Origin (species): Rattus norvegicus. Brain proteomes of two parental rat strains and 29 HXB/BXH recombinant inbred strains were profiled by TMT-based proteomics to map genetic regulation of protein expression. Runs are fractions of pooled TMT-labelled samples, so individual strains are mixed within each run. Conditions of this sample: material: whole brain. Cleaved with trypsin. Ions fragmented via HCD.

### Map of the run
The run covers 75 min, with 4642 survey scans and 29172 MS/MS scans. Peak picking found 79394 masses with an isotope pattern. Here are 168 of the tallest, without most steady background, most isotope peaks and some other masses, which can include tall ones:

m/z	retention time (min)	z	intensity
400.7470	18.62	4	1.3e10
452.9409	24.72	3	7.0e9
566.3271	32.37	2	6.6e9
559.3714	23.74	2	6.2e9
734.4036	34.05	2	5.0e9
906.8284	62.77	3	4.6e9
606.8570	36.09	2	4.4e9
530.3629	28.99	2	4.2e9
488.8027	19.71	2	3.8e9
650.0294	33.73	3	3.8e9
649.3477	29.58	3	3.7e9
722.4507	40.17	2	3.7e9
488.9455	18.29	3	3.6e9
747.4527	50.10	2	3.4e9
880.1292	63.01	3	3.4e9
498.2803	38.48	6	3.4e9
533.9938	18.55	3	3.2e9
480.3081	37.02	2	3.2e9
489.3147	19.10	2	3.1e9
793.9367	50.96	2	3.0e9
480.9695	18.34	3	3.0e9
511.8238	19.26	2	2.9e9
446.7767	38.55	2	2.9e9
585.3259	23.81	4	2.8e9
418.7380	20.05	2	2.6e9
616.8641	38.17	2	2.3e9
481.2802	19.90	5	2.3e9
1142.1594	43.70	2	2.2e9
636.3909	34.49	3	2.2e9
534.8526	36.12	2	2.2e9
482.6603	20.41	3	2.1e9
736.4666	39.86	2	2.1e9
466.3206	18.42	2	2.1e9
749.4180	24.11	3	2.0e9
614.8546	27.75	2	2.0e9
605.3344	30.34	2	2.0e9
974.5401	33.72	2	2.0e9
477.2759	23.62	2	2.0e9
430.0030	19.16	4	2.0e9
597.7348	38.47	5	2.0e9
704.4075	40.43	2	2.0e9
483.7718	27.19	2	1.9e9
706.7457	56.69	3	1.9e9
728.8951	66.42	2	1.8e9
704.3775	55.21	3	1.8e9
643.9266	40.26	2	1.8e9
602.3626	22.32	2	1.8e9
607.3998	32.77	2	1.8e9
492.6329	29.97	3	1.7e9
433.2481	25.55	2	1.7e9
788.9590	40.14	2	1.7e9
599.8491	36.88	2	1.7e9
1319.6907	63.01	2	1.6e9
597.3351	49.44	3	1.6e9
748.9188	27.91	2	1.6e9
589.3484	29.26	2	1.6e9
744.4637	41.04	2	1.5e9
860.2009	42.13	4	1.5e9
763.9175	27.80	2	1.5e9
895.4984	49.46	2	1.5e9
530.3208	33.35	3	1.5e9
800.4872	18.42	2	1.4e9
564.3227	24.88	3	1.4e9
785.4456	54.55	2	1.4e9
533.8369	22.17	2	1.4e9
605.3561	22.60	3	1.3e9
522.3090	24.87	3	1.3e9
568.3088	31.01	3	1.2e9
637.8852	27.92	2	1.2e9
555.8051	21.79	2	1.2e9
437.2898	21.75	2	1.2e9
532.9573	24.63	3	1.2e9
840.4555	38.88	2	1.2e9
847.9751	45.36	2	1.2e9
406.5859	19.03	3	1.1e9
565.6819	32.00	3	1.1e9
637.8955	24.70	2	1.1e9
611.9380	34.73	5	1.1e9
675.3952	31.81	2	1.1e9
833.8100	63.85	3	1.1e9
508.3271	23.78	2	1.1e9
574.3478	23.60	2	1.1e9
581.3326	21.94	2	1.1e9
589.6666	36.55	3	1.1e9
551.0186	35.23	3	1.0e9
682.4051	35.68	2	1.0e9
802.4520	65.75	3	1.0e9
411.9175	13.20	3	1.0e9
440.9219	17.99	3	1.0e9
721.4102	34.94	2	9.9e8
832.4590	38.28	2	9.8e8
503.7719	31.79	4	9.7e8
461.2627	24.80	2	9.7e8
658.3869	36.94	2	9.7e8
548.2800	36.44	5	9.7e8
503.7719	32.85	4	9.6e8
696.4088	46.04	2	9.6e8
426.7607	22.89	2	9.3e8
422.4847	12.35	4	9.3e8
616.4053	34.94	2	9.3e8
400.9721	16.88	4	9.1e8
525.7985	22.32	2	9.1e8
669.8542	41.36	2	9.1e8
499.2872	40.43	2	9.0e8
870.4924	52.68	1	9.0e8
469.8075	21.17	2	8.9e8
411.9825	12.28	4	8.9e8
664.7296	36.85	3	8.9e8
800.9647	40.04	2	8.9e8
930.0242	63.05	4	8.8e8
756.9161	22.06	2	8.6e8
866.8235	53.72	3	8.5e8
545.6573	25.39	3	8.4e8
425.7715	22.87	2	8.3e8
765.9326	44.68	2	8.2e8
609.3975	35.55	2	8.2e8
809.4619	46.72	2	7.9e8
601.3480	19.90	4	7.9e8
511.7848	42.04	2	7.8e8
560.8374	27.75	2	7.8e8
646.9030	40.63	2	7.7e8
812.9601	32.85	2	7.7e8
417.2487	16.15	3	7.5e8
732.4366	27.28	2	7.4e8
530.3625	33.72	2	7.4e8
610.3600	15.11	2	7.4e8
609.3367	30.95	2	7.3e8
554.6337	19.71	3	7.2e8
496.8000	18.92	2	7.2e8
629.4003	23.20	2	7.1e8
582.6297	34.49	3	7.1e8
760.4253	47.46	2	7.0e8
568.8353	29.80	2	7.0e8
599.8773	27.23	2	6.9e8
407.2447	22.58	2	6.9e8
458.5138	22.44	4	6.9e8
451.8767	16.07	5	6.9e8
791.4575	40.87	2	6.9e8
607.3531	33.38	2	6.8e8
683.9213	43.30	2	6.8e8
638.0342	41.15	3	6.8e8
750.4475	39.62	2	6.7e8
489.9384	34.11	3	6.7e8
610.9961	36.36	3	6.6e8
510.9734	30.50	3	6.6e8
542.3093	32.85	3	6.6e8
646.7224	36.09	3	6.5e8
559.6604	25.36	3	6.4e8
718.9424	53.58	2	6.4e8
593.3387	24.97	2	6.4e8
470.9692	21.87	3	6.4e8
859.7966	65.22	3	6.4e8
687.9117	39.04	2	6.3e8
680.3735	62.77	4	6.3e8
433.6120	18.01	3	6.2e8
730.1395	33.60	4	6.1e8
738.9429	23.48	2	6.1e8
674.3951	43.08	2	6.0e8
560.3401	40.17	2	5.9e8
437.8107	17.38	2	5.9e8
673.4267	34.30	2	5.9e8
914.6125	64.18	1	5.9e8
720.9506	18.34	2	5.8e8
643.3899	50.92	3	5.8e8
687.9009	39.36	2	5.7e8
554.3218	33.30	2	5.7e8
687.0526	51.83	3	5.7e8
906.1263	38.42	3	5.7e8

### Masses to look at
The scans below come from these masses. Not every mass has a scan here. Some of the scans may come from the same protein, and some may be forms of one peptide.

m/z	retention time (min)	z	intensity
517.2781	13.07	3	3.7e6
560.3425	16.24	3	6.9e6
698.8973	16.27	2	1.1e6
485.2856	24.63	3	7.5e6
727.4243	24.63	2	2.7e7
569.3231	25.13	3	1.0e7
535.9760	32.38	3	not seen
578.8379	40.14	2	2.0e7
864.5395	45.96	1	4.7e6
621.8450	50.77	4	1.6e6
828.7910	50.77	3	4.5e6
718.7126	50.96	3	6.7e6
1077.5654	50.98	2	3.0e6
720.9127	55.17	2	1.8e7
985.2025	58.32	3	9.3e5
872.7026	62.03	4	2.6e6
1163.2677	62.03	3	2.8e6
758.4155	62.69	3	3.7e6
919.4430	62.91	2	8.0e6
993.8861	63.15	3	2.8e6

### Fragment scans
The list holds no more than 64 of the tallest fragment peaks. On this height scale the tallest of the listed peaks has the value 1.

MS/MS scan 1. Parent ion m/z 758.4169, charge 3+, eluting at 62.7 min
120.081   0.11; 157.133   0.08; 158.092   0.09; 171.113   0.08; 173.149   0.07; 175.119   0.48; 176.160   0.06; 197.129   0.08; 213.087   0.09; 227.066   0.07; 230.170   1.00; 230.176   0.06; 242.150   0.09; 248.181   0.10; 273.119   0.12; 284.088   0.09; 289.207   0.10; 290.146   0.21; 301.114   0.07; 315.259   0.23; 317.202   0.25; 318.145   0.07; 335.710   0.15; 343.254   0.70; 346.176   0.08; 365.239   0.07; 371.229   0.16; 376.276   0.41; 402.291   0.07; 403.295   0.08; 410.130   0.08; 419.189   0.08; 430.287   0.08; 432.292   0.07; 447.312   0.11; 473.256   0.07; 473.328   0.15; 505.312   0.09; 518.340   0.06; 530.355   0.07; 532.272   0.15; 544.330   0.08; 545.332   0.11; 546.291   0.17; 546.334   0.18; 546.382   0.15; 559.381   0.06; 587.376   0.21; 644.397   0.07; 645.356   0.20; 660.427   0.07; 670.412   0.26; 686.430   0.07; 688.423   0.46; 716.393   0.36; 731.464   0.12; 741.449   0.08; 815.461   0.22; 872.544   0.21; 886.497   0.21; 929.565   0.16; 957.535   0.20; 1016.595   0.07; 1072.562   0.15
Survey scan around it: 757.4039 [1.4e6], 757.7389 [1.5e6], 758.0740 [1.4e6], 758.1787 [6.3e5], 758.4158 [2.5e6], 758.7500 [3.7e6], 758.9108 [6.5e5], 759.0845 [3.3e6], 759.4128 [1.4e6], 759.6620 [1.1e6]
Call: [TMT6plex]-LPFTALGSGQDAAVALLEDR 99%
Source protein: Proteasome subunit beta type-10 (Psmb10, Q4KM35)
Annotated peaks:
120.081   0.11 imm F; 157.133   0.08 unknown; 158.092   0.09 y1-NH3+; 171.113   0.08 internal-LG; 173.149   0.07 unknown; 175.119   0.48 y1+; 176.160   0.06 unknown; 197.129   0.08 unknown; 213.087   0.09 unknown; 227.066   0.07 unknown; 230.170   1.00 cleaved tag; 230.176   0.06 unknown; 242.150   0.09 internal-ALG; 248.181   0.10 unknown; 273.119   0.12 y2-NH3+; 284.088   0.09 unknown; 289.207   0.10 unknown; 290.146   0.21 y2+; 301.114   0.07 internal-GQD; 315.259   0.23 a1+; 317.202   0.25 unknown; 318.145   0.07 unknown; 335.710   0.15 unknown; 343.254   0.70 b1+; 346.176   0.08 internal-PFT; 365.239   0.07 unknown; 371.229   0.16 unknown; 376.276   0.41 unknown; 402.291   0.07 unknown; 403.295   0.08 unknown; 410.130   0.08 unknown; 419.189   0.08 y3+; 430.287   0.08 unknown; 432.292   0.07 unknown; 447.312   0.11 unknown; 473.256   0.07 unknown; 473.328   0.15 unknown; 505.312   0.09 unknown; 518.340   0.06 unknown; 530.355   0.07 unknown; 532.272   0.15 y4+; 544.330   0.08 unknown; 545.332   0.11 unknown; 546.291   0.17 unknown; 546.334   0.18 unknown; 546.382   0.15 unknown; 559.381   0.06 a3+; 587.376   0.21 b3+; 644.397   0.07 unknown; 645.356   0.20 y5+; 660.427   0.07 a4+; 670.412   0.26 b4-H2O+; 686.430   0.07 unknown; 688.423   0.46 b4+; 716.393   0.36 y6+; 731.464   0.12 unknown; 741.449   0.08 b5-H2O+; 815.461   0.22 y7+; 872.544   0.21 b6+; 886.497   0.21 y8+; 929.565   0.16 b7+; 957.535   0.20 y9+; 1016.595   0.07 b8+; 1072.562   0.15 y10+

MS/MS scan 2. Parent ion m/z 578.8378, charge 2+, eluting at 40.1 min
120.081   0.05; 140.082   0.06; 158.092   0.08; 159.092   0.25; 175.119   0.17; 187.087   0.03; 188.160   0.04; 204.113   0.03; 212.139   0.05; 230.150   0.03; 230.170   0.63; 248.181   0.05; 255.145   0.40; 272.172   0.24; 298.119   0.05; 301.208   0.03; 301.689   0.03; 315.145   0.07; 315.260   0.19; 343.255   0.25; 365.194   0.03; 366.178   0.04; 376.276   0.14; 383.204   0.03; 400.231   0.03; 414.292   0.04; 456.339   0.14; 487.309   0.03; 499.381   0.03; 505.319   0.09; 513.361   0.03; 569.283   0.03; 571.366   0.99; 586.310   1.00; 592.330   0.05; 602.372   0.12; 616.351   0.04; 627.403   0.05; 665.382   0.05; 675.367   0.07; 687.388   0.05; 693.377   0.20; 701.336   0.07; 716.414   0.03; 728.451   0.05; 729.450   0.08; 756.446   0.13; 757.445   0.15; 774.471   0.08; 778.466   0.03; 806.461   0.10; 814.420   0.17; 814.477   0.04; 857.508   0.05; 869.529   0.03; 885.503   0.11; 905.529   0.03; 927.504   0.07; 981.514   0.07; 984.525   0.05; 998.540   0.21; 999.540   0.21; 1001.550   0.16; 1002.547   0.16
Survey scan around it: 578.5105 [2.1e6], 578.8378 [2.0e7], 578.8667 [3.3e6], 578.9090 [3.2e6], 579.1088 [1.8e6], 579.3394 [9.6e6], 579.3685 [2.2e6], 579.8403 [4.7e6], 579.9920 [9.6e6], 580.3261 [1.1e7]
Call: [TMT6plex]-ILDWQPR 99%
Source protein: TP53-binding protein 1 (Tp53bp1, F1M842)
Annotated peaks:
120.081   0.05 unknown; 140.082   0.06 unknown; 158.092   0.08 y1-NH3+; 159.092   0.25 imm W; 175.119   0.17 y1+; 187.087   0.03 unknown; 188.160   0.04 unknown; 204.113   0.03 unknown; 212.139   0.05 unknown; 230.150   0.03 unknown; 230.170   0.63 cleaved tag; 248.181   0.05 unknown; 255.145   0.40 y2-NH3+; 272.172   0.24 y2+; 298.119   0.05 unknown; 301.208   0.03 unknown; 301.689   0.03 unknown; 315.145   0.07 internal-WQ; 315.260   0.19 a1+; 343.255   0.25 b1+; 365.194   0.03 unknown; 366.178   0.04 unknown; 376.276   0.14 unknown; 383.204   0.03 y3-NH3+; 400.231   0.03 y3+; 414.292   0.04 unknown; 456.339   0.14 b2+; 487.309   0.03 unknown; 499.381   0.03 unknown; 505.319   0.09 unknown; 513.361   0.03 unknown; 569.283   0.03 y4-NH3+; 571.366   0.99 b3+; 586.310   1.00 y4+; 592.330   0.05 unknown; 602.372   0.12 unknown; 616.351   0.04 unknown; 627.403   0.05 unknown; 665.382   0.05 unknown; 675.367   0.07 unknown; 687.388   0.05 unknown; 693.377   0.20 unknown; 701.336   0.07 y5+; 716.414   0.03 unknown; 728.451   0.05 unknown; 729.450   0.08 a4+; 756.446   0.13 unknown; 757.445   0.15 b4+; 774.471   0.08 unknown; 778.466   0.03 unknown; 806.461   0.10 unknown; 814.420   0.17 y6+; 814.477   0.04 unknown; 857.508   0.05 a5+; 869.529   0.03 unknown; 885.503   0.11 b5+; 905.529   0.03 unknown; 927.504   0.07 unknown; 981.514   0.07 unknown; 984.525   0.05 unknown; 998.540   0.21 unknown; 999.540   0.21 unknown; 1001.550   0.16 unknown; 1002.547   0.16 unknown

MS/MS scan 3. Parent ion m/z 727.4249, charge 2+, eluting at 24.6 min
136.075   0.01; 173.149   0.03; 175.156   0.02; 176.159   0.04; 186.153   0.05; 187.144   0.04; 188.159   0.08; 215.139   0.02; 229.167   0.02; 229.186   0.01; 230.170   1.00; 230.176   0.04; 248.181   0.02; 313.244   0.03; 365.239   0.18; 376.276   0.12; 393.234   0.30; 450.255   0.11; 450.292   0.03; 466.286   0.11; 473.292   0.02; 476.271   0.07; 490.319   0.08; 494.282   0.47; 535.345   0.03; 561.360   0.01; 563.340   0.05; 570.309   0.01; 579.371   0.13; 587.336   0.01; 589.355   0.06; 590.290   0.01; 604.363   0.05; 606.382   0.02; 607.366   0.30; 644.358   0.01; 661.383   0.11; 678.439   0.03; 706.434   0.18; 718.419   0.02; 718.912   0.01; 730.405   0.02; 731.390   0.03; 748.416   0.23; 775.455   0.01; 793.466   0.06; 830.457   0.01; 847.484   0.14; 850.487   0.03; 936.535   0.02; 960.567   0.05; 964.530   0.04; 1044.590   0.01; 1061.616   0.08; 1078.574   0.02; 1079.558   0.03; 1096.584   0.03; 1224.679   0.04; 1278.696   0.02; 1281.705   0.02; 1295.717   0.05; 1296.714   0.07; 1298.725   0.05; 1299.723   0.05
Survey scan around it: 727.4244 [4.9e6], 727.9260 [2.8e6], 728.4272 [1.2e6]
Call: [TMT6plex]-YTIVSGNNK[TMT6plex] 99%
Source protein: Protocadherin 9 (Pcdh9, A0A8I5ZK96)
Annotated peaks:
136.075   0.01 imm Y; 173.149   0.03 unknown; 175.156   0.02 unknown; 176.159   0.04 unknown; 186.153   0.05 unknown; 187.144   0.04 internal-TI-CO; 188.159   0.08 unknown; 215.139   0.02 internal-TI; 229.167   0.02 unknown; 229.186   0.01 unknown; 230.170   1.00 cleaved tag; 230.176   0.04 unknown; 248.181   0.02 unknown; 313.244   0.03 unknown; 365.239   0.18 a1+; 376.276   0.12 y1+; 393.234   0.30 b1+; 450.255   0.11 unknown; 450.292   0.03 unknown; 466.286   0.11 a2+; 473.292   0.02 y2-NH3+; 476.271   0.07 b2-H2O+; 490.319   0.08 y2+; 494.282   0.47 b2+; 535.345   0.03 unknown; 561.360   0.01 unknown; 563.340   0.05 unknown; 570.309   0.01 unknown; 579.371   0.13 a3+; 587.336   0.01 y3-NH3+; 589.355   0.06 b3-H2O+; 590.290   0.01 unknown; 604.363   0.05 y3+; 606.382   0.02 unknown; 607.366   0.30 b3+; 644.358   0.01 y4-NH3+; 661.383   0.11 y4+; 678.439   0.03 a4+; 706.434   0.18 b4+; 718.419   0.02 precursor-H2O++; 718.912   0.01 precursor-NH3++; 730.405   0.02 y5-H2O+; 731.390   0.03 y5-NH3+; 748.416   0.23 y5+; 775.455   0.01 b5-H2O+; 793.466   0.06 b5+; 830.457   0.01 y6-NH3+; 847.484   0.14 y6+; 850.487   0.03 b6+; 936.535   0.02 a7+; 960.567   0.05 y7+; 964.530   0.04 b7+; 1044.590   0.01 y8-NH3+; 1061.616   0.08 y8+; 1078.574   0.02 b8+; 1079.558   0.03 unknown; 1096.584   0.03 unknown; 1224.679   0.04 unknown; 1278.696   0.02 unknown; 1281.705   0.02 unknown; 1295.717   0.05 unknown; 1296.714   0.07 unknown; 1298.725   0.05 unknown; 1299.723   0.05 unknown

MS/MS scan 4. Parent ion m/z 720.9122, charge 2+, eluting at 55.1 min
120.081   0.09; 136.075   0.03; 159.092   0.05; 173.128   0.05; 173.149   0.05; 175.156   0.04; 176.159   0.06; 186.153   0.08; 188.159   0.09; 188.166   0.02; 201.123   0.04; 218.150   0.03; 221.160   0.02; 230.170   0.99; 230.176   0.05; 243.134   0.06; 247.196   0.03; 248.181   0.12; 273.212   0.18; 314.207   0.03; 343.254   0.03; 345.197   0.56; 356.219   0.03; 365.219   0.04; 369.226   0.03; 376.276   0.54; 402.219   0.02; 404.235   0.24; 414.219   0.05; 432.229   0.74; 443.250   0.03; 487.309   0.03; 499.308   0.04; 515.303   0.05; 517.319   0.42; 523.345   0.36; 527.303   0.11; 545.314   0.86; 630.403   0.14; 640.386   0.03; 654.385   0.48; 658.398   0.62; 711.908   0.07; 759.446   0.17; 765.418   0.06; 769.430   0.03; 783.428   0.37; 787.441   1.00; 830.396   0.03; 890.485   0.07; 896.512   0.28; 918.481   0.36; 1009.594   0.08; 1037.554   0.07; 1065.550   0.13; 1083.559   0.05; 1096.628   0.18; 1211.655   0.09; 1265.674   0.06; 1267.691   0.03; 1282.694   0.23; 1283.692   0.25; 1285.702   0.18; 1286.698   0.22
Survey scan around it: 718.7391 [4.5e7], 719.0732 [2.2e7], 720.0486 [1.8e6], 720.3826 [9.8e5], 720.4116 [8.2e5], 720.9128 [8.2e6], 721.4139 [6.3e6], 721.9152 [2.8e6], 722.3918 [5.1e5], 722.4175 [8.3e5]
Call: [TMT6plex]-DSLLEMFK[TMT6plex] 99%
Source protein: a variant or close relative of Threonine--tRNA ligase 1, cytoplasmic (Tars1, Q5XHY5)
Annotated peaks:
120.081   0.09 imm F; 136.075   0.03 unknown; 159.092   0.05 unknown; 173.128   0.05 internal-SL-CO; 173.149   0.05 unknown; 175.156   0.04 unknown; 176.159   0.06 unknown; 186.153   0.08 unknown; 188.159   0.09 unknown; 188.166   0.02 unknown; 201.123   0.04 internal-SL; 218.150   0.03 unknown; 221.160   0.02 unknown; 230.170   0.99 cleaved tag; 230.176   0.05 unknown; 243.134   0.06 internal-LE; 247.196   0.03 unknown; 248.181   0.12 unknown; 273.212   0.18 unknown; 314.207   0.03 internal-SLL; 343.254   0.03 unknown; 345.197   0.56 b1+; 356.219   0.03 internal-LLE; 365.219   0.04 unknown; 369.226   0.03 unknown; 376.276   0.54 y1+; 402.219   0.02 unknown; 404.235   0.24 a2+; 414.219   0.05 b2-H2O+; 432.229   0.74 b2+; 443.250   0.03 internal-SLLE; 487.309   0.03 unknown; 499.308   0.04 unknown; 515.303   0.05 unknown; 517.319   0.42 a3+; 523.345   0.36 y2+; 527.303   0.11 b3-H2O+; 545.314   0.86 b3+; 630.403   0.14 a4+; 640.386   0.03 b4-H2O+; 654.385   0.48 y3+; 658.398   0.62 b4+; 711.908   0.07 precursor-H2O++; 759.446   0.17 a5+; 765.418   0.06 y4-H2O+; 769.430   0.03 b5-H2O+; 783.428   0.37 y4+; 787.441   1.00 b5+; 830.396   0.03 unknown; 890.485   0.07 a6+; 896.512   0.28 y5+; 918.481   0.36 b6+; 1009.594   0.08 y6+; 1037.554   0.07 a7+; 1065.550   0.13 b7+; 1083.559   0.05 unknown; 1096.628   0.18 y7+; 1211.655   0.09 unknown; 1265.674   0.06 unknown; 1267.691   0.03 unknown; 1282.694   0.23 unknown; 1283.692   0.25 unknown; 1285.702   0.18 unknown; 1286.698   0.22 unknown

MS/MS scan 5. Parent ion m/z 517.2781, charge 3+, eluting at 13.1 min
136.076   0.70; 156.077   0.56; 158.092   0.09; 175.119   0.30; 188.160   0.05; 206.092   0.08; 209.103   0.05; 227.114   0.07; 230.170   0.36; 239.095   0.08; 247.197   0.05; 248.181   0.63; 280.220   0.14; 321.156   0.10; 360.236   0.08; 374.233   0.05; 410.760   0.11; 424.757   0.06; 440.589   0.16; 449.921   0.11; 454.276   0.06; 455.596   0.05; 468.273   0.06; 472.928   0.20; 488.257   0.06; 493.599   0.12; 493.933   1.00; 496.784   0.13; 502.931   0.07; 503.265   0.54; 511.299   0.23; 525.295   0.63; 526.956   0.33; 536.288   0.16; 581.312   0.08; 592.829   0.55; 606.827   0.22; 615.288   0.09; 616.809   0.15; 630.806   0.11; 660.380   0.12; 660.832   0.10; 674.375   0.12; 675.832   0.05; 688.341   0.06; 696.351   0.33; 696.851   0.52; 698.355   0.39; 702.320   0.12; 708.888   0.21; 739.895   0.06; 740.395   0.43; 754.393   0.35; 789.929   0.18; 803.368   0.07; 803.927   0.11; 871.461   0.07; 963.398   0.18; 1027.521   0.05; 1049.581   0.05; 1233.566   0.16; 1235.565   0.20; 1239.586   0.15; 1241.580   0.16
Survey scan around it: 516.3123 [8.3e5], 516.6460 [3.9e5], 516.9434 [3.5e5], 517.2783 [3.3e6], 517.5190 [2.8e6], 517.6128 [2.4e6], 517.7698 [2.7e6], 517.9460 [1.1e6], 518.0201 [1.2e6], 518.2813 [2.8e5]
Call: [TMT6plex]-K[TMT6plex]C[Carbamidomethyl]TSGGYYR 99%
Source protein: Methylthioribulose-1-phosphate dehydratase (Apip, D3ZUI1)
Annotated peaks:
136.076   0.70 imm Y; 156.077   0.56 unknown; 158.092   0.09 y1-NH3+; 175.119   0.30 y1+; 188.160   0.05 unknown; 206.092   0.08 unknown; 209.103   0.05 unknown; 227.114   0.07 unknown; 230.170   0.36 cleaved tag; 239.095   0.08 unknown; 247.197   0.05 unknown; 248.181   0.63 unknown; 280.220   0.14 unknown; 321.156   0.10 y2-NH3+; 360.236   0.08 unknown; 374.233   0.05 b2++; 410.760   0.11 unknown; 424.757   0.06 b3++; 440.589   0.16 unknown; 449.921   0.11 unknown; 454.276   0.06 unknown; 455.596   0.05 unknown; 468.273   0.06 b4++; 472.928   0.20 unknown; 488.257   0.06 unknown; 493.599   0.12 unknown; 493.933   1.00 unknown; 496.784   0.13 b5++; 502.931   0.07 unknown; 503.265   0.54 unknown; 511.299   0.23 unknown; 525.295   0.63 b6++; 526.956   0.33 unknown; 536.288   0.16 unknown; 581.312   0.08 unknown; 592.829   0.55 unknown; 606.827   0.22 b7++; 615.288   0.09 y5+; 616.809   0.15 unknown; 630.806   0.11 unknown; 660.380   0.12 unknown; 660.832   0.10 unknown; 674.375   0.12 unknown; 675.832   0.05 unknown; 688.341   0.06 unknown; 696.351   0.33 unknown; 696.851   0.52 unknown; 698.355   0.39 unknown; 702.320   0.12 y6+; 708.888   0.21 unknown; 739.895   0.06 unknown; 740.395   0.43 unknown; 754.393   0.35 unknown; 789.929   0.18 unknown; 803.368   0.07 y7+; 803.927   0.11 unknown; 871.461   0.07 unknown; 963.398   0.18 y8+; 1027.521   0.05 unknown; 1049.581   0.05 b6+; 1233.566   0.16 unknown; 1235.565   0.20 unknown; 1239.586   0.15 unknown; 1241.580   0.16 unknown

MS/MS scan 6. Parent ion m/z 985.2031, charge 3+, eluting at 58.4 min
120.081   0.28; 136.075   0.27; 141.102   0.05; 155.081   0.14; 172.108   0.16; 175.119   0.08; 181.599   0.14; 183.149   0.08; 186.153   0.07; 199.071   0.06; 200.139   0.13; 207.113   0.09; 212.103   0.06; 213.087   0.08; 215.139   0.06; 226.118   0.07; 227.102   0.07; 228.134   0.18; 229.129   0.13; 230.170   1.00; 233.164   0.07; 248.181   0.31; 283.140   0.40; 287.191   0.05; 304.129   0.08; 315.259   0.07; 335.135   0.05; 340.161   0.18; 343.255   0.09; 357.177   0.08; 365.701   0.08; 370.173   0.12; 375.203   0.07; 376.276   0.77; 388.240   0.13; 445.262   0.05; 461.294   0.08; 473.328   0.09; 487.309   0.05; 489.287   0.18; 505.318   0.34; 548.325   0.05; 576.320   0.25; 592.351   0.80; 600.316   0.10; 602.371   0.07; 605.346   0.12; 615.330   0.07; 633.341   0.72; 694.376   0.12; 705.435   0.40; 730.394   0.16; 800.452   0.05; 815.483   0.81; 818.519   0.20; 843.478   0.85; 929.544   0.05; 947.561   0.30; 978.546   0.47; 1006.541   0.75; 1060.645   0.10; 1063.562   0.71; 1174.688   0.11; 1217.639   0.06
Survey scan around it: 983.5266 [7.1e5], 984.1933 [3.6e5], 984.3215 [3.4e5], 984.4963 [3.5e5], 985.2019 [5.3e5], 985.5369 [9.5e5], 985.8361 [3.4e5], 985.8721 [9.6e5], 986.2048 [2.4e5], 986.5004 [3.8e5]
Call: [TMT6plex]-GTTSGPLYGPGQSSFLNIELISEK[TMT6plex] 99%
Source protein: Dihydropyrimidine dehydrogenase [NADP(+)] (Dpyd, O89000)
Annotated peaks:
120.081   0.28 imm F; 136.075   0.27 imm Y; 141.102   0.05 unknown; 155.081   0.14 internal-GP; 172.108   0.16 unknown; 175.119   0.08 unknown; 181.599   0.14 unknown; 183.149   0.08 unknown; 186.153   0.07 unknown; 199.071   0.06 unknown; 200.139   0.13 internal-LN-CO; 207.113   0.09 unknown; 212.103   0.06 internal-GPG; 213.087   0.08 unknown; 215.139   0.06 unknown; 226.118   0.07 unknown; 227.102   0.07 unknown; 228.134   0.18 internal-LN; 229.129   0.13 unknown; 230.170   1.00 cleaved tag; 233.164   0.07 unknown; 248.181   0.31 unknown; 283.140   0.40 internal-PGQ; 287.191   0.05 b1+; 304.129   0.08 unknown; 315.259   0.07 unknown; 335.135   0.05 unknown; 340.161   0.18 internal-GPGQ; 343.255   0.09 unknown; 357.177   0.08 internal-NIE; 365.701   0.08 unknown; 370.173   0.12 internal-PGQS; 375.203   0.07 internal-FLN; 376.276   0.77 y1+; 388.240   0.13 b2+; 445.262   0.05 unknown; 461.294   0.08 a3+; 473.328   0.09 unknown; 487.309   0.05 y2-H2O+; 489.287   0.18 b3+; 505.318   0.34 y2+; 548.325   0.05 a4+; 576.320   0.25 b4+; 592.351   0.80 y3+; 600.316   0.10 unknown; 602.371   0.07 unknown; 605.346   0.12 a5+; 615.330   0.07 b5-H2O+; 633.341   0.72 b5+; 694.376   0.12 unknown; 705.435   0.40 y4+; 730.394   0.16 b6+; 800.452   0.05 unknown; 815.483   0.81 a7+; 818.519   0.20 y5+; 843.478   0.85 b7+; 929.544   0.05 y6-H2O+; 947.561   0.30 y6+; 978.546   0.47 a8+; 1006.541   0.75 b8+; 1060.645   0.10 y7+; 1063.562   0.71 b9+; 1174.688   0.11 y8+; 1217.639   0.06 b11+

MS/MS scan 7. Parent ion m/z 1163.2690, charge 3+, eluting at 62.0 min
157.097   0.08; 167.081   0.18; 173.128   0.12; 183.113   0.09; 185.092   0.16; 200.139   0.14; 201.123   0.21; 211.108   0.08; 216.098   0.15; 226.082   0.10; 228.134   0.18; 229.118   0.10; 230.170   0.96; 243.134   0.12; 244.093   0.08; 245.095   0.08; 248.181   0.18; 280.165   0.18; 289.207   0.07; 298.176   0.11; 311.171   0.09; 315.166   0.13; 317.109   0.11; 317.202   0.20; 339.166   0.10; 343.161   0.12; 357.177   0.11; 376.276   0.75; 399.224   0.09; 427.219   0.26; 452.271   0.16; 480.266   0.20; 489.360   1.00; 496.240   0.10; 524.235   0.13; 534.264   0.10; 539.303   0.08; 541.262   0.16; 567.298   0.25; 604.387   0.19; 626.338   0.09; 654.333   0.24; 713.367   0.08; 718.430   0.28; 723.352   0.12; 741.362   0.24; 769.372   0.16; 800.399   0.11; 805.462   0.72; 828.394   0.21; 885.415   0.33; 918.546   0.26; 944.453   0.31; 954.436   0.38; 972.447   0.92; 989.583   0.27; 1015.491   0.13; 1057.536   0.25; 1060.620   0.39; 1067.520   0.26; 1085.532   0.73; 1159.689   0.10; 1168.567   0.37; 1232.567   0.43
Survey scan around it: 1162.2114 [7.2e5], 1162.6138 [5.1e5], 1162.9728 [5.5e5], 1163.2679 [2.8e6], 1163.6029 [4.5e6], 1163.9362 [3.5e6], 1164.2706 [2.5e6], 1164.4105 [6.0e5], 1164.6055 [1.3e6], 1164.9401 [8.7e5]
Call: [TMT6plex]-SYSSSSGSLM[Oxidation]PSLENLDLSQVAAISNDLK[TMT6plex] 99%
Source protein: Neurofilament light polypeptide (Nefl, P19527)
Annotated peaks:
157.097   0.08 internal-PS-CO; 167.081   0.18 internal-PS-H2O; 173.128   0.12 internal-SL-CO; 183.113   0.09 internal-SL-H2O; 185.092   0.16 internal-PS; 200.139   0.14 internal-NL-CO; 201.123   0.21 internal-SL; 211.108   0.08 unknown; 216.098   0.15 internal-SQ; 226.082   0.10 internal-EN-H2O; 228.134   0.18 internal-NL; 229.118   0.10 internal-LD; 230.170   0.96 cleaved tag; 243.134   0.12 internal-LE; 244.093   0.08 internal-EN; 245.095   0.08 internal-M[Oxidation]P; 248.181   0.18 unknown; 280.165   0.18 internal-PSL-H2O; 289.207   0.07 a1+; 298.176   0.11 internal-PSL; 311.171   0.09 unknown; 315.166   0.13 internal-SQV; 317.109   0.11 internal-SND; 317.202   0.20 b1+; 339.166   0.10 internal-LEN-H2O; 343.161   0.12 internal-NLD; 357.177   0.11 internal-LEN; 376.276   0.75 y1+; 399.224   0.09 unknown; 427.219   0.26 internal-PSLE; 452.271   0.16 a2+; 480.266   0.20 b2+; 489.360   1.00 y2+; 496.240   0.10 unknown; 524.235   0.13 unknown; 534.264   0.10 unknown; 539.303   0.08 a3+; 541.262   0.16 internal-PSLEN; 567.298   0.25 b3+; 604.387   0.19 y3+; 626.338   0.09 a4+; 654.333   0.24 b4+; 713.367   0.08 a5+; 718.430   0.28 y4+; 723.352   0.12 b5-H2O+; 741.362   0.24 b5+; 769.372   0.16 unknown; 800.399   0.11 a6+; 805.462   0.72 y5+; 828.394   0.21 b6+; 885.415   0.33 b7+; 918.546   0.26 y6+; 944.453   0.31 a8+; 954.436   0.38 b8-H2O+; 972.447   0.92 b8+; 989.583   0.27 y7+; 1015.491   0.13 unknown; 1057.536   0.25 a9+; 1060.620   0.39 y8+; 1067.520   0.26 b9-H2O+; 1085.532   0.73 b9+; 1159.689   0.10 y9+; 1168.567   0.37 b10-CH4SO+; 1232.567   0.43 b10+

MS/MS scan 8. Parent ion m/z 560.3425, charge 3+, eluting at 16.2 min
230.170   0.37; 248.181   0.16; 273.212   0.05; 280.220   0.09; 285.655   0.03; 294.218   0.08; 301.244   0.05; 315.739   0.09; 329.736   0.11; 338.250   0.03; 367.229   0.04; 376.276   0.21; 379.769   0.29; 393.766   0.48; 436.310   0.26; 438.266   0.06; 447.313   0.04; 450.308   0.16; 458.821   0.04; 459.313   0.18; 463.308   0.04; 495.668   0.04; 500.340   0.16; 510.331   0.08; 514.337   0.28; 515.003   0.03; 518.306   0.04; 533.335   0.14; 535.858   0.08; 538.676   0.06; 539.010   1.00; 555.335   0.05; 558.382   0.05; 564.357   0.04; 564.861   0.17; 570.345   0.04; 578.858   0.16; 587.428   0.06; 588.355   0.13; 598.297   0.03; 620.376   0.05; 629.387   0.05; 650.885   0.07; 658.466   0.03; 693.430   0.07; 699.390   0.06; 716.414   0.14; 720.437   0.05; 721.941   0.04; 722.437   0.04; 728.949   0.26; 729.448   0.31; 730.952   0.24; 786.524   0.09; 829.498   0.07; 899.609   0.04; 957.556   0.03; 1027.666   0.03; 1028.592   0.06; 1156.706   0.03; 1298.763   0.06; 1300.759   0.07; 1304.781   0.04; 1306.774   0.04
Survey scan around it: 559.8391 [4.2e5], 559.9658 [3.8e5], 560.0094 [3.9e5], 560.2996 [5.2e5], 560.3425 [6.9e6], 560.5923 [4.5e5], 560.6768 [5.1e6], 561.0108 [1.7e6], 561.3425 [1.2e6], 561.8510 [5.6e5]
Call: [TMT6plex]-K[TMT6plex]AQIQEM[Oxidation]K[TMT6plex] 99%
Source protein: Coiled-coil domain-containing protein 25 (Ccdc25, D4AAU6)
Annotated peaks:
230.170   0.37 cleaved tag; 248.181   0.16 unknown; 273.212   0.05 unknown; 280.220   0.09 unknown; 285.655   0.03 unknown; 294.218   0.08 b1++; 301.244   0.05 unknown; 315.739   0.09 unknown; 329.736   0.11 b2++; 338.250   0.03 unknown; 367.229   0.04 unknown; 376.276   0.21 y1+; 379.769   0.29 unknown; 393.766   0.48 b3++; 436.310   0.26 unknown; 438.266   0.06 unknown; 447.313   0.04 unknown; 450.308   0.16 b4++; 458.821   0.04 unknown; 459.313   0.18 y2-CH4SO+; 463.308   0.04 unknown; 495.668   0.04 unknown; 500.340   0.16 unknown; 510.331   0.08 unknown; 514.337   0.28 b5++; 515.003   0.03 unknown; 518.306   0.04 unknown; 533.335   0.14 unknown; 535.858   0.08 unknown; 538.676   0.06 unknown; 539.010   1.00 precursor-CH4SO+++; 555.335   0.05 unknown; 558.382   0.05 unknown; 564.357   0.04 unknown; 564.861   0.17 unknown; 570.345   0.04 b6-NH3++; 578.858   0.16 b6++; 587.428   0.06 b1+; 588.355   0.13 y3-CH4SO+; 598.297   0.03 unknown; 620.376   0.05 unknown; 629.387   0.05 unknown; 650.885   0.07 unknown; 658.466   0.03 b2+; 693.430   0.07 unknown; 699.390   0.06 unknown; 716.414   0.14 y4-CH4SO+; 720.437   0.05 unknown; 721.941   0.04 unknown; 722.437   0.04 unknown; 728.949   0.26 unknown; 729.448   0.31 unknown; 730.952   0.24 unknown; 786.524   0.09 b3+; 829.498   0.07 y5-CH4SO+; 899.609   0.04 b4+; 957.556   0.03 y6-CH4SO+; 1027.666   0.03 b5+; 1028.592   0.06 y7-CH4SO+; 1156.706   0.03 b6+; 1298.763   0.06 unknown; 1300.759   0.07 unknown; 1304.781   0.04 unknown; 1306.774   0.04 unknown

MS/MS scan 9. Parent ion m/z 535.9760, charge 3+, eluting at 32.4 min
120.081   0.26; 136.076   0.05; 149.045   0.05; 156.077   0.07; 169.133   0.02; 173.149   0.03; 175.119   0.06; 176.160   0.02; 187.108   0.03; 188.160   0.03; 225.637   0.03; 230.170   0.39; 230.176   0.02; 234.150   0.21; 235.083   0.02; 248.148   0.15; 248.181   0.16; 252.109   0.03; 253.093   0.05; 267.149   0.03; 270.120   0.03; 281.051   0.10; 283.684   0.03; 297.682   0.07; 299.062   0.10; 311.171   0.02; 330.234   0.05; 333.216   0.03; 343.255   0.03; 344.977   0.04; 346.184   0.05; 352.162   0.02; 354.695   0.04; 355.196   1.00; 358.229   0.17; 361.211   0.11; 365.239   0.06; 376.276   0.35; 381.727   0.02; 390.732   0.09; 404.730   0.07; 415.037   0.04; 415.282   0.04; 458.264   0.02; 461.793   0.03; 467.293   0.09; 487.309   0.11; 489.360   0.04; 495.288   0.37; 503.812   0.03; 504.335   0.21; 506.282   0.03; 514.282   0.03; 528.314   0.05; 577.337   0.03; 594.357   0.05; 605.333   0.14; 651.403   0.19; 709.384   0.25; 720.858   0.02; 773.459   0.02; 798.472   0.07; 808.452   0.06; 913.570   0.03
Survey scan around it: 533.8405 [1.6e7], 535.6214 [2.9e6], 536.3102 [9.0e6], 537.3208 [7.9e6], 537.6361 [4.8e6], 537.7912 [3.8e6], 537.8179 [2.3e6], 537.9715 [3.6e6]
Call: [TMT6plex]-QHVDVFFQK[TMT6plex] 99%
Source protein: A-type potassium channel modulatory protein KCNIP1 (Kcnip1, Q8R426)
Annotated peaks:
120.081   0.26 imm F; 136.076   0.05 unknown; 149.045   0.05 unknown; 156.077   0.07 unknown; 169.133   0.02 unknown; 173.149   0.03 unknown; 175.119   0.06 unknown; 176.160   0.02 unknown; 187.108   0.03 unknown; 188.160   0.03 unknown; 225.637   0.03 unknown; 230.170   0.39 cleaved tag; 230.176   0.02 unknown; 234.150   0.21 unknown; 235.083   0.02 unknown; 248.148   0.15 b2++; 248.181   0.16 unknown; 252.109   0.03 unknown; 253.093   0.05 unknown; 267.149   0.03 unknown; 270.120   0.03 unknown; 281.051   0.10 unknown; 283.684   0.03 unknown; 297.682   0.07 b3++; 299.062   0.10 unknown; 311.171   0.02 unknown; 330.234   0.05 a1+; 333.216   0.03 unknown; 343.255   0.03 unknown; 344.977   0.04 unknown; 346.184   0.05 unknown; 352.162   0.02 internal-HVD; 354.695   0.04 unknown; 355.196   1.00 b4++; 358.229   0.17 b1+; 361.211   0.11 unknown; 365.239   0.06 unknown; 376.276   0.35 y1+; 381.727   0.02 unknown; 390.732   0.09 unknown; 404.730   0.07 b5++; 415.037   0.04 unknown; 415.282   0.04 unknown; 458.264   0.02 unknown; 461.793   0.03 unknown; 467.293   0.09 a2+; 487.309   0.11 y2-NH3+; 489.360   0.04 unknown; 495.288   0.37 b2+; 503.812   0.03 unknown; 504.335   0.21 y2+; 506.282   0.03 unknown; 514.282   0.03 unknown; 528.314   0.05 unknown; 577.337   0.03 unknown; 594.357   0.05 b3+; 605.333   0.14 unknown; 651.403   0.19 y3+; 709.384   0.25 b4+; 720.858   0.02 unknown; 773.459   0.02 unknown; 798.472   0.07 y4+; 808.452   0.06 b5+; 913.570   0.03 unknown

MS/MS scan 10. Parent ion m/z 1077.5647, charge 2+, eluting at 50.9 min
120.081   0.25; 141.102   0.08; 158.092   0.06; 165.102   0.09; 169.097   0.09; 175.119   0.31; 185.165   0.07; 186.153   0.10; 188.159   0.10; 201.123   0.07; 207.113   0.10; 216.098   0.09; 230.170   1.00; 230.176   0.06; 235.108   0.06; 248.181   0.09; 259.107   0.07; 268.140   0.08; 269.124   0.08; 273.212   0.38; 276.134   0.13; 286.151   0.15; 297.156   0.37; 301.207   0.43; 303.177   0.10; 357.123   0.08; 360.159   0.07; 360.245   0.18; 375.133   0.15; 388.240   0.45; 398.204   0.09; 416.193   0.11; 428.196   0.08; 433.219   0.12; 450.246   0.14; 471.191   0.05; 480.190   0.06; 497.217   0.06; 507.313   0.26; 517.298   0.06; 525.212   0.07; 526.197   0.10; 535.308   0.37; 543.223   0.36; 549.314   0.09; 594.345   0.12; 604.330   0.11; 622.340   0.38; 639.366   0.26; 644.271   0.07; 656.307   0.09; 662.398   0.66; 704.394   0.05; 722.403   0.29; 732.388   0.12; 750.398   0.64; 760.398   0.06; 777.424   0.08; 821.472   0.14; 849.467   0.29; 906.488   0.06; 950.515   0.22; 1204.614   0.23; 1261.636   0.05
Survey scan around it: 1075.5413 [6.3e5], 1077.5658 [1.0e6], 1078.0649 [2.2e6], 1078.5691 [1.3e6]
Call: [TMT6plex]-ASFSQVTPAQMDLVFQR 99%
Source protein: Kynurenine/alpha-aminoadipate aminotransferase, mitochondrial (Aadat, Q64602)
Annotated peaks:
120.081   0.25 imm F; 141.102   0.08 internal-PA-CO; 158.092   0.06 y1-NH3+; 165.102   0.09 unknown; 169.097   0.09 internal-PA; 175.119   0.31 y1+; 185.165   0.07 unknown; 186.153   0.10 unknown; 188.159   0.10 unknown; 201.123   0.07 internal-VT; 207.113   0.10 internal-SF-CO; 216.098   0.09 internal-SQ; 230.170   1.00 cleaved tag; 230.176   0.06 unknown; 235.108   0.06 internal-SF; 248.181   0.09 unknown; 259.107   0.07 unknown; 268.140   0.08 unknown; 269.124   0.08 unknown; 273.212   0.38 a1+; 276.134   0.13 internal-FQ; 286.151   0.15 y2-NH3+; 297.156   0.37 internal-PAQ; 301.207   0.43 b1+; 303.177   0.10 y2+; 357.123   0.08 unknown; 360.159   0.07 internal-MDL; 360.245   0.18 a2+; 375.133   0.15 internal-QMD; 388.240   0.45 b2+; 398.204   0.09 internal-TPAQ; 416.193   0.11 unknown; 428.196   0.08 internal-PAQM; 433.219   0.12 y3-NH3+; 450.246   0.14 y3+; 471.191   0.05 unknown; 480.190   0.06 unknown; 497.217   0.06 unknown; 507.313   0.26 a3+; 517.298   0.06 b3-H2O+; 525.212   0.07 unknown; 526.197   0.10 unknown; 535.308   0.37 b3+; 543.223   0.36 internal-PAQMD; 549.314   0.09 y4+; 594.345   0.12 a4+; 604.330   0.11 b4-H2O+; 622.340   0.38 b4+; 639.366   0.26 unknown; 644.271   0.07 unknown; 656.307   0.09 internal-PAQMDL; 662.398   0.66 y5+; 704.394   0.05 unknown; 722.403   0.29 a5+; 732.388   0.12 b5-H2O+; 750.398   0.64 b5+; 760.398   0.06 y6-NH3+; 777.424   0.08 y6+; 821.472   0.14 a6+; 849.467   0.29 b6+; 906.488   0.06 unknown; 950.515   0.22 b7+; 1204.614   0.23 y10+; 1261.636   0.05 unknown

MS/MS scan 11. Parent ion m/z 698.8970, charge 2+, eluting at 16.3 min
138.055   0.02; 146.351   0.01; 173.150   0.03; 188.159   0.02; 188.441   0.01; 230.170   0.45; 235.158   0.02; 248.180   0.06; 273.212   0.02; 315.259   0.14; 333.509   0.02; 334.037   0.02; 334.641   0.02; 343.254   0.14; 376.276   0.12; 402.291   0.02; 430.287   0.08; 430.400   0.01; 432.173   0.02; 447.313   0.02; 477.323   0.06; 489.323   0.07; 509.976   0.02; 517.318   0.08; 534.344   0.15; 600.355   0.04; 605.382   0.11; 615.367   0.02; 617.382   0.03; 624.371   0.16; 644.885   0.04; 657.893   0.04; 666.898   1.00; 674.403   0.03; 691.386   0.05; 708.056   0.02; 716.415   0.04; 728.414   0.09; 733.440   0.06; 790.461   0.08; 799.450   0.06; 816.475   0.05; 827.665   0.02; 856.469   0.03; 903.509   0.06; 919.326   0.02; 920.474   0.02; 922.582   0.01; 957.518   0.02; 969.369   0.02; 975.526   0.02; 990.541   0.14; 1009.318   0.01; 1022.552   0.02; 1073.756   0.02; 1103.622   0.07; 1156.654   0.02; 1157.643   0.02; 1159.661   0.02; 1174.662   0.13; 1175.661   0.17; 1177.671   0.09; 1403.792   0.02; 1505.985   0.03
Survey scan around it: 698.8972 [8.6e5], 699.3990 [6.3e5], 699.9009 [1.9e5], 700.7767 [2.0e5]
Call: [TMT6plex]-LSSM[Oxidation]QAGTK[TMT6plex] 99%
Source protein: Transcobalamin-2 (Tcn2, Q9R0D6)
Annotated peaks:
138.055   0.02 unknown; 146.351   0.01 unknown; 173.150   0.03 unknown; 188.159   0.02 unknown; 188.441   0.01 unknown; 230.170   0.45 cleaved tag; 235.158   0.02 unknown; 248.180   0.06 unknown; 273.212   0.02 unknown; 315.259   0.14 a1+; 333.509   0.02 unknown; 334.037   0.02 unknown; 334.641   0.02 unknown; 343.254   0.14 b1+; 376.276   0.12 y1+; 402.291   0.02 a2+; 430.287   0.08 b2+; 430.400   0.01 unknown; 432.173   0.02 unknown; 447.313   0.02 unknown; 477.323   0.06 y2+; 489.323   0.07 a3+; 509.976   0.02 unknown; 517.318   0.08 b3+; 534.344   0.15 y3+; 600.355   0.04 b4-CH4SO+; 605.382   0.11 y4+; 615.367   0.02 unknown; 617.382   0.03 unknown; 624.371   0.16 unknown; 644.885   0.04 unknown; 657.893   0.04 unknown; 666.898   1.00 precursor-CH4SO++; 674.403   0.03 unknown; 691.386   0.05 unknown; 708.056   0.02 unknown; 716.415   0.04 y5-NH3+; 728.414   0.09 b5-CH4SO+; 733.440   0.06 y5+; 790.461   0.08 unknown; 799.450   0.06 b6-CH4SO+; 816.475   0.05 y6-CH4SO+; 827.665   0.02 unknown; 856.469   0.03 b7-CH4SO+; 903.509   0.06 y7-CH4SO+; 919.326   0.02 unknown; 920.474   0.02 b7+; 922.582   0.01 unknown; 957.518   0.02 b8-CH4SO+; 969.369   0.02 unknown; 975.526   0.02 unknown; 990.541   0.14 y8-CH4SO+; 1009.318   0.01 unknown; 1022.552   0.02 unknown; 1073.756   0.02 unknown; 1103.622   0.07 unknown; 1156.654   0.02 unknown; 1157.643   0.02 unknown; 1159.661   0.02 unknown; 1174.662   0.13 unknown; 1175.661   0.17 unknown; 1177.671   0.09 unknown; 1403.792   0.02 unknown; 1505.985   0.03 unknown

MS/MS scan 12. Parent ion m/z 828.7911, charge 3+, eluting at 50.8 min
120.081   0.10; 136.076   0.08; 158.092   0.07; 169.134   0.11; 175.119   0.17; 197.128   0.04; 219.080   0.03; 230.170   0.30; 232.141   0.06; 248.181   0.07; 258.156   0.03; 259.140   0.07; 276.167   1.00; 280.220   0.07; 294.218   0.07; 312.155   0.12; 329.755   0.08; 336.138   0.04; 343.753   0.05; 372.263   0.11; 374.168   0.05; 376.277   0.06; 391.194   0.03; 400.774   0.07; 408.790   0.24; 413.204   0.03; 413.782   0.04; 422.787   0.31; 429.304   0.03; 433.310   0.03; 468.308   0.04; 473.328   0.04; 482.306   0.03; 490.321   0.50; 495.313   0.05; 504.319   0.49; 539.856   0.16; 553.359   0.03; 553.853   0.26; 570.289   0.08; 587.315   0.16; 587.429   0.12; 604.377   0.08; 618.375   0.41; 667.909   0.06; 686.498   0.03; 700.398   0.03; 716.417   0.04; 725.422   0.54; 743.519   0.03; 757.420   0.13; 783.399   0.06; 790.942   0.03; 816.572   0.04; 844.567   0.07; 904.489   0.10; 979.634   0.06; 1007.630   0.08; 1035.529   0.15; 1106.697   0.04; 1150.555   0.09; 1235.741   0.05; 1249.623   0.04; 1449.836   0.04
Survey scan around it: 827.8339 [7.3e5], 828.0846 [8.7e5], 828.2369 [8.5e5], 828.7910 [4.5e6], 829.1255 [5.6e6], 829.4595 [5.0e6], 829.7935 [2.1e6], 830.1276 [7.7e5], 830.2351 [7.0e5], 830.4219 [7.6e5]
Call: [TMT6plex]-K[TMT6plex]VGTYVEVDMFGLPVDTR 99%
Source protein: 1-phosphatidylinositol 4,5-bisphosphate phosphodiesterase beta-1 (Plcb1, P10687)
Annotated peaks:
120.081   0.10 imm F; 136.076   0.08 imm Y; 158.092   0.07 y1-NH3+; 169.134   0.11 internal-PV-CO; 175.119   0.17 y1+; 197.128   0.04 internal-PV; 219.080   0.03 unknown; 230.170   0.30 cleaved tag; 232.141   0.06 unknown; 248.181   0.07 unknown; 258.156   0.03 y2-H2O+; 259.140   0.07 y2-NH3+; 276.167   1.00 y2+; 280.220   0.07 unknown; 294.218   0.07 b1++; 312.155   0.12 internal-PVD; 329.755   0.08 unknown; 336.138   0.04 internal-MFG; 343.753   0.05 b2++; 372.263   0.11 b3++; 374.168   0.05 y3-NH3+; 376.277   0.06 unknown; 391.194   0.03 y3+; 400.774   0.07 unknown; 408.790   0.24 unknown; 413.204   0.03 internal-PVDT; 413.782   0.04 b4-H2O++; 422.787   0.31 b4++; 429.304   0.03 unknown; 433.310   0.03 unknown; 468.308   0.04 unknown; 473.328   0.04 unknown; 482.306   0.03 unknown; 490.321   0.50 unknown; 495.313   0.05 b5-H2O++; 504.319   0.49 b5++; 539.856   0.16 unknown; 553.359   0.03 unknown; 553.853   0.26 b6++; 570.289   0.08 y5-NH3+; 587.315   0.16 y5+; 587.429   0.12 b1+; 604.377   0.08 unknown; 618.375   0.41 b7++; 667.909   0.06 b8++; 686.498   0.03 b2+; 700.398   0.03 y6+; 716.417   0.04 b9-H2O++; 725.422   0.54 b9++; 743.519   0.03 b3+; 757.420   0.13 y7+; 783.399   0.06 unknown; 790.942   0.03 b10++; 816.572   0.04 a4+; 844.567   0.07 b4+; 904.489   0.10 y8+; 979.634   0.06 a5+; 1007.630   0.08 b5+; 1035.529   0.15 y9+; 1106.697   0.04 b6+; 1150.555   0.09 y10+; 1235.741   0.05 b7+; 1249.623   0.04 y11+; 1449.836   0.04 b9+

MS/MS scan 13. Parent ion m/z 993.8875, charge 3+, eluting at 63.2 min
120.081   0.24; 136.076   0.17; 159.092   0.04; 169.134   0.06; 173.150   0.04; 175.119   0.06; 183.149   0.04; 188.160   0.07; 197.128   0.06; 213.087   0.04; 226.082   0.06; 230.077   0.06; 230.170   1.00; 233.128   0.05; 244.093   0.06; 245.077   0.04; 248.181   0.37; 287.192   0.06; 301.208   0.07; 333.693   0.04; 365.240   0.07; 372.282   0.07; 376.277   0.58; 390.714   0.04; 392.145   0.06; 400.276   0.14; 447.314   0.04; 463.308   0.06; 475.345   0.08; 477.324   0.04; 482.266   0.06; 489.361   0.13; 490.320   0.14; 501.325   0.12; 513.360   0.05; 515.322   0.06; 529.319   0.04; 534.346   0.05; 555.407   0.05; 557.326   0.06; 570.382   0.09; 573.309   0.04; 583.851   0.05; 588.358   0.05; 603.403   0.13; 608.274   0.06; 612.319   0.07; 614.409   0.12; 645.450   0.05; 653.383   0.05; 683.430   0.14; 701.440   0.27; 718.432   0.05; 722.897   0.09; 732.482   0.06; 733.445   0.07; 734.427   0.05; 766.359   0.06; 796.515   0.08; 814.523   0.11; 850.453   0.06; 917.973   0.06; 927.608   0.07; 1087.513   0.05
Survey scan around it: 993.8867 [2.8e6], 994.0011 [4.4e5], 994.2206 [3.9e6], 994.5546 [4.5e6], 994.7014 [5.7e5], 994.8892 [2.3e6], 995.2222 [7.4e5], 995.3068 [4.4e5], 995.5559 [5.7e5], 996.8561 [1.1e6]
Call: [TMT6plex]-AVTLSILNDNENFVLDPYSGVIK[TMT6plex] 99%
Source protein: Protocadherin 9 (Pcdh9, A0A8I5ZK96)
Annotated peaks:
120.081   0.24 imm F; 136.076   0.17 imm Y; 159.092   0.04 unknown; 169.134   0.06 unknown; 173.150   0.04 unknown; 175.119   0.06 unknown; 183.149   0.04 unknown; 188.160   0.07 unknown; 197.128   0.06 unknown; 213.087   0.04 unknown; 226.082   0.06 unknown; 230.077   0.06 unknown; 230.170   1.00 cleaved tag; 233.128   0.05 unknown; 244.093   0.06 unknown; 245.077   0.04 unknown; 248.181   0.37 unknown; 287.192   0.06 unknown; 301.208   0.07 b1+; 333.693   0.04 unknown; 365.240   0.07 unknown; 372.282   0.07 a2+; 376.277   0.58 y1+; 390.714   0.04 unknown; 392.145   0.06 unknown; 400.276   0.14 b2+; 447.314   0.04 unknown; 463.308   0.06 unknown; 475.345   0.08 unknown; 477.324   0.04 unknown; 482.266   0.06 unknown; 489.361   0.13 y2+; 490.320   0.14 unknown; 501.325   0.12 b3+; 513.360   0.05 unknown; 515.322   0.06 unknown; 529.319   0.04 unknown; 534.346   0.05 unknown; 555.407   0.05 unknown; 557.326   0.06 unknown; 570.382   0.09 unknown; 573.309   0.04 unknown; 583.851   0.05 unknown; 588.358   0.05 unknown; 603.403   0.13 unknown; 608.274   0.06 unknown; 612.319   0.07 unknown; 614.409   0.12 b4+; 645.450   0.05 y4+; 653.383   0.05 unknown; 683.430   0.14 b5-H2O+; 701.440   0.27 b5+; 718.432   0.05 unknown; 722.897   0.09 unknown; 732.482   0.06 y5+; 733.445   0.07 unknown; 734.427   0.05 unknown; 766.359   0.06 unknown; 796.515   0.08 b6-H2O+; 814.523   0.11 b6+; 850.453   0.06 unknown; 917.973   0.06 unknown; 927.608   0.07 b7+; 1087.513   0.05 unknown

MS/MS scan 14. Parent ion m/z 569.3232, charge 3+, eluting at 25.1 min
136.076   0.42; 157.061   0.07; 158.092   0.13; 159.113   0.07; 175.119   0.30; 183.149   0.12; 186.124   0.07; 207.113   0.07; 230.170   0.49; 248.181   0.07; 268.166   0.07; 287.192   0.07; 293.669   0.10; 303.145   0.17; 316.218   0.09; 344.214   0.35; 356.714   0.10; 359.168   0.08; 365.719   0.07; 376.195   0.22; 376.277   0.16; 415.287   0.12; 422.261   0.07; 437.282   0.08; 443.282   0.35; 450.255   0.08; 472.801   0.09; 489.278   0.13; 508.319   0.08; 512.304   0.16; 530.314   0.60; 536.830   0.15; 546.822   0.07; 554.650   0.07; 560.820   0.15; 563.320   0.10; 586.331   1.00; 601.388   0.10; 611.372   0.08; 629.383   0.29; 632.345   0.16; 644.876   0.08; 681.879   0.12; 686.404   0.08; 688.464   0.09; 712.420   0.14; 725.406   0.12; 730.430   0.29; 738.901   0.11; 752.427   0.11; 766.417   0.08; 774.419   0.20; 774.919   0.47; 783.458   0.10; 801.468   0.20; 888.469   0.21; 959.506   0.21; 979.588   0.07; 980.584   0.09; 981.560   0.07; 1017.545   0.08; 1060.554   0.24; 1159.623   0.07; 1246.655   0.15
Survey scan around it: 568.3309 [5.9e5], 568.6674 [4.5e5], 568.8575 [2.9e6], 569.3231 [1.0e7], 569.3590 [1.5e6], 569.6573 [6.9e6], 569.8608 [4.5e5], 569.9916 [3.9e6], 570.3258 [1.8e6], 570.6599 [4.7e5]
Call: [TMT6plex]-NVSVTAYRPLGGSR 99%
Source protein: 1,5-anhydro-D-fructose reductase (Akr1e2, Q5U1Y4)
Annotated peaks:
136.076   0.42 imm Y; 157.061   0.07 unknown; 158.092   0.13 y1-NH3+; 159.113   0.07 unknown; 175.119   0.30 y1+; 183.149   0.12 unknown; 186.124   0.07 unknown; 207.113   0.07 unknown; 230.170   0.49 cleaved tag; 248.181   0.07 unknown; 268.166   0.07 internal-PLG; 287.192   0.07 unknown; 293.669   0.10 y6++; 303.145   0.17 unknown; 316.218   0.09 a1+; 344.214   0.35 b1+; 356.714   0.10 unknown; 359.168   0.08 y4-NH3+; 365.719   0.07 unknown; 376.195   0.22 y4+; 376.277   0.16 unknown; 415.287   0.12 a2+; 422.261   0.07 unknown; 437.282   0.08 unknown; 443.282   0.35 b2+; 450.255   0.08 unknown; 472.801   0.09 unknown; 489.278   0.13 y5+; 508.319   0.08 unknown; 512.304   0.16 b3-H2O+; 530.314   0.60 b3+; 536.830   0.15 unknown; 546.822   0.07 unknown; 554.650   0.07 unknown; 560.820   0.15 b8++; 563.320   0.10 precursor-H2O+++; 586.331   1.00 y6+; 601.388   0.10 a4+; 611.372   0.08 b4-H2O+; 629.383   0.29 b4+; 632.345   0.16 y12++; 644.876   0.08 unknown; 681.879   0.12 y13++; 686.404   0.08 unknown; 688.464   0.09 unknown; 712.420   0.14 b5-H2O+; 725.406   0.12 y7-NH3+; 730.430   0.29 b5+; 738.901   0.11 unknown; 752.427   0.11 unknown; 766.417   0.08 unknown; 774.419   0.20 unknown; 774.919   0.47 unknown; 783.458   0.10 b6-H2O+; 801.468   0.20 b6+; 888.469   0.21 y8-NH3+; 959.506   0.21 y9-NH3+; 979.588   0.07 unknown; 980.584   0.09 unknown; 981.560   0.07 unknown; 1017.545   0.08 unknown; 1060.554   0.24 y10-NH3+; 1159.623   0.07 y11-NH3+; 1246.655   0.15 y12-NH3+

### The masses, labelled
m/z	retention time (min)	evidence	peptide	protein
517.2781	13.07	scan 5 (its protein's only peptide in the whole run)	[TMT6plex]-K[TMT6plex]C[Carbamidomethyl]TSGGYYR	Apip (rests on one peptide)
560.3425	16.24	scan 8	[TMT6plex]-K[TMT6plex]AQIQEM[Oxidation]K[TMT6plex]	Ccdc25
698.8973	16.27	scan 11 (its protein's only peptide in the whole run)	[TMT6plex]-LSSM[Oxidation]QAGTK[TMT6plex]	Tcn2 (rests on one peptide)
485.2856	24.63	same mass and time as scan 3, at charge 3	[TMT6plex]-YTIVSGNNK[TMT6plex]	Pcdh9
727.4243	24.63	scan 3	[TMT6plex]-YTIVSGNNK[TMT6plex]	Pcdh9
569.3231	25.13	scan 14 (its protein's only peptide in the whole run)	[TMT6plex]-NVSVTAYRPLGGSR	Akr1e2 (rests on one peptide)
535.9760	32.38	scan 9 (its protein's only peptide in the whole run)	[TMT6plex]-QHVDVFFQK[TMT6plex]	Kcnip1 (rests on one peptide)
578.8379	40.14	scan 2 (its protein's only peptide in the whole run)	[TMT6plex]-ILDWQPR	Tp53bp1 (rests on one peptide)
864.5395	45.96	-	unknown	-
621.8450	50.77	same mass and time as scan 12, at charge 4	[TMT6plex]-K[TMT6plex]VGTYVEVDMFGLPVDTR	Plcb1
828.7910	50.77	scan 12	[TMT6plex]-K[TMT6plex]VGTYVEVDMFGLPVDTR	Plcb1
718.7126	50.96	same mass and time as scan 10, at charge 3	[TMT6plex]-ASFSQVTPAQMDLVFQR	Aadat
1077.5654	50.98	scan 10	[TMT6plex]-ASFSQVTPAQMDLVFQR	Aadat
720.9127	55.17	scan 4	[TMT6plex]-DSLLEMFK[TMT6plex]	a variant or close relative of Tars1
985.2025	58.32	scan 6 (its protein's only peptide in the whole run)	[TMT6plex]-GTTSGPLYGPGQSSFLNIELISEK[TMT6plex]	Dpyd (rests on one peptide)
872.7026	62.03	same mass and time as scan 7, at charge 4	[TMT6plex]-SYSSSSGSLM[Oxidation]PSLENLDLSQVAAISNDLK[TMT6plex]	Nefl
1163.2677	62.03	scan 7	[TMT6plex]-SYSSSSGSLM[Oxidation]PSLENLDLSQVAAISNDLK[TMT6plex]	Nefl
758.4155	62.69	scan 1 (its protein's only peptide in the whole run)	[TMT6plex]-LPFTALGSGQDAAVALLEDR	Psmb10 (rests on one peptide)
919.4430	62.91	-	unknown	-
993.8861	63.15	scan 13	[TMT6plex]-AVTLSILNDNENFVLDPYSGVIK[TMT6plex]	Pcdh9

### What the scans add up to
- Scans 3 and 13: 2 peptides of Protocadherin 9 (Pcdh9, A0A8I5ZK96). These scans cover residues 606-628 and 715-723 of its 1237 residues.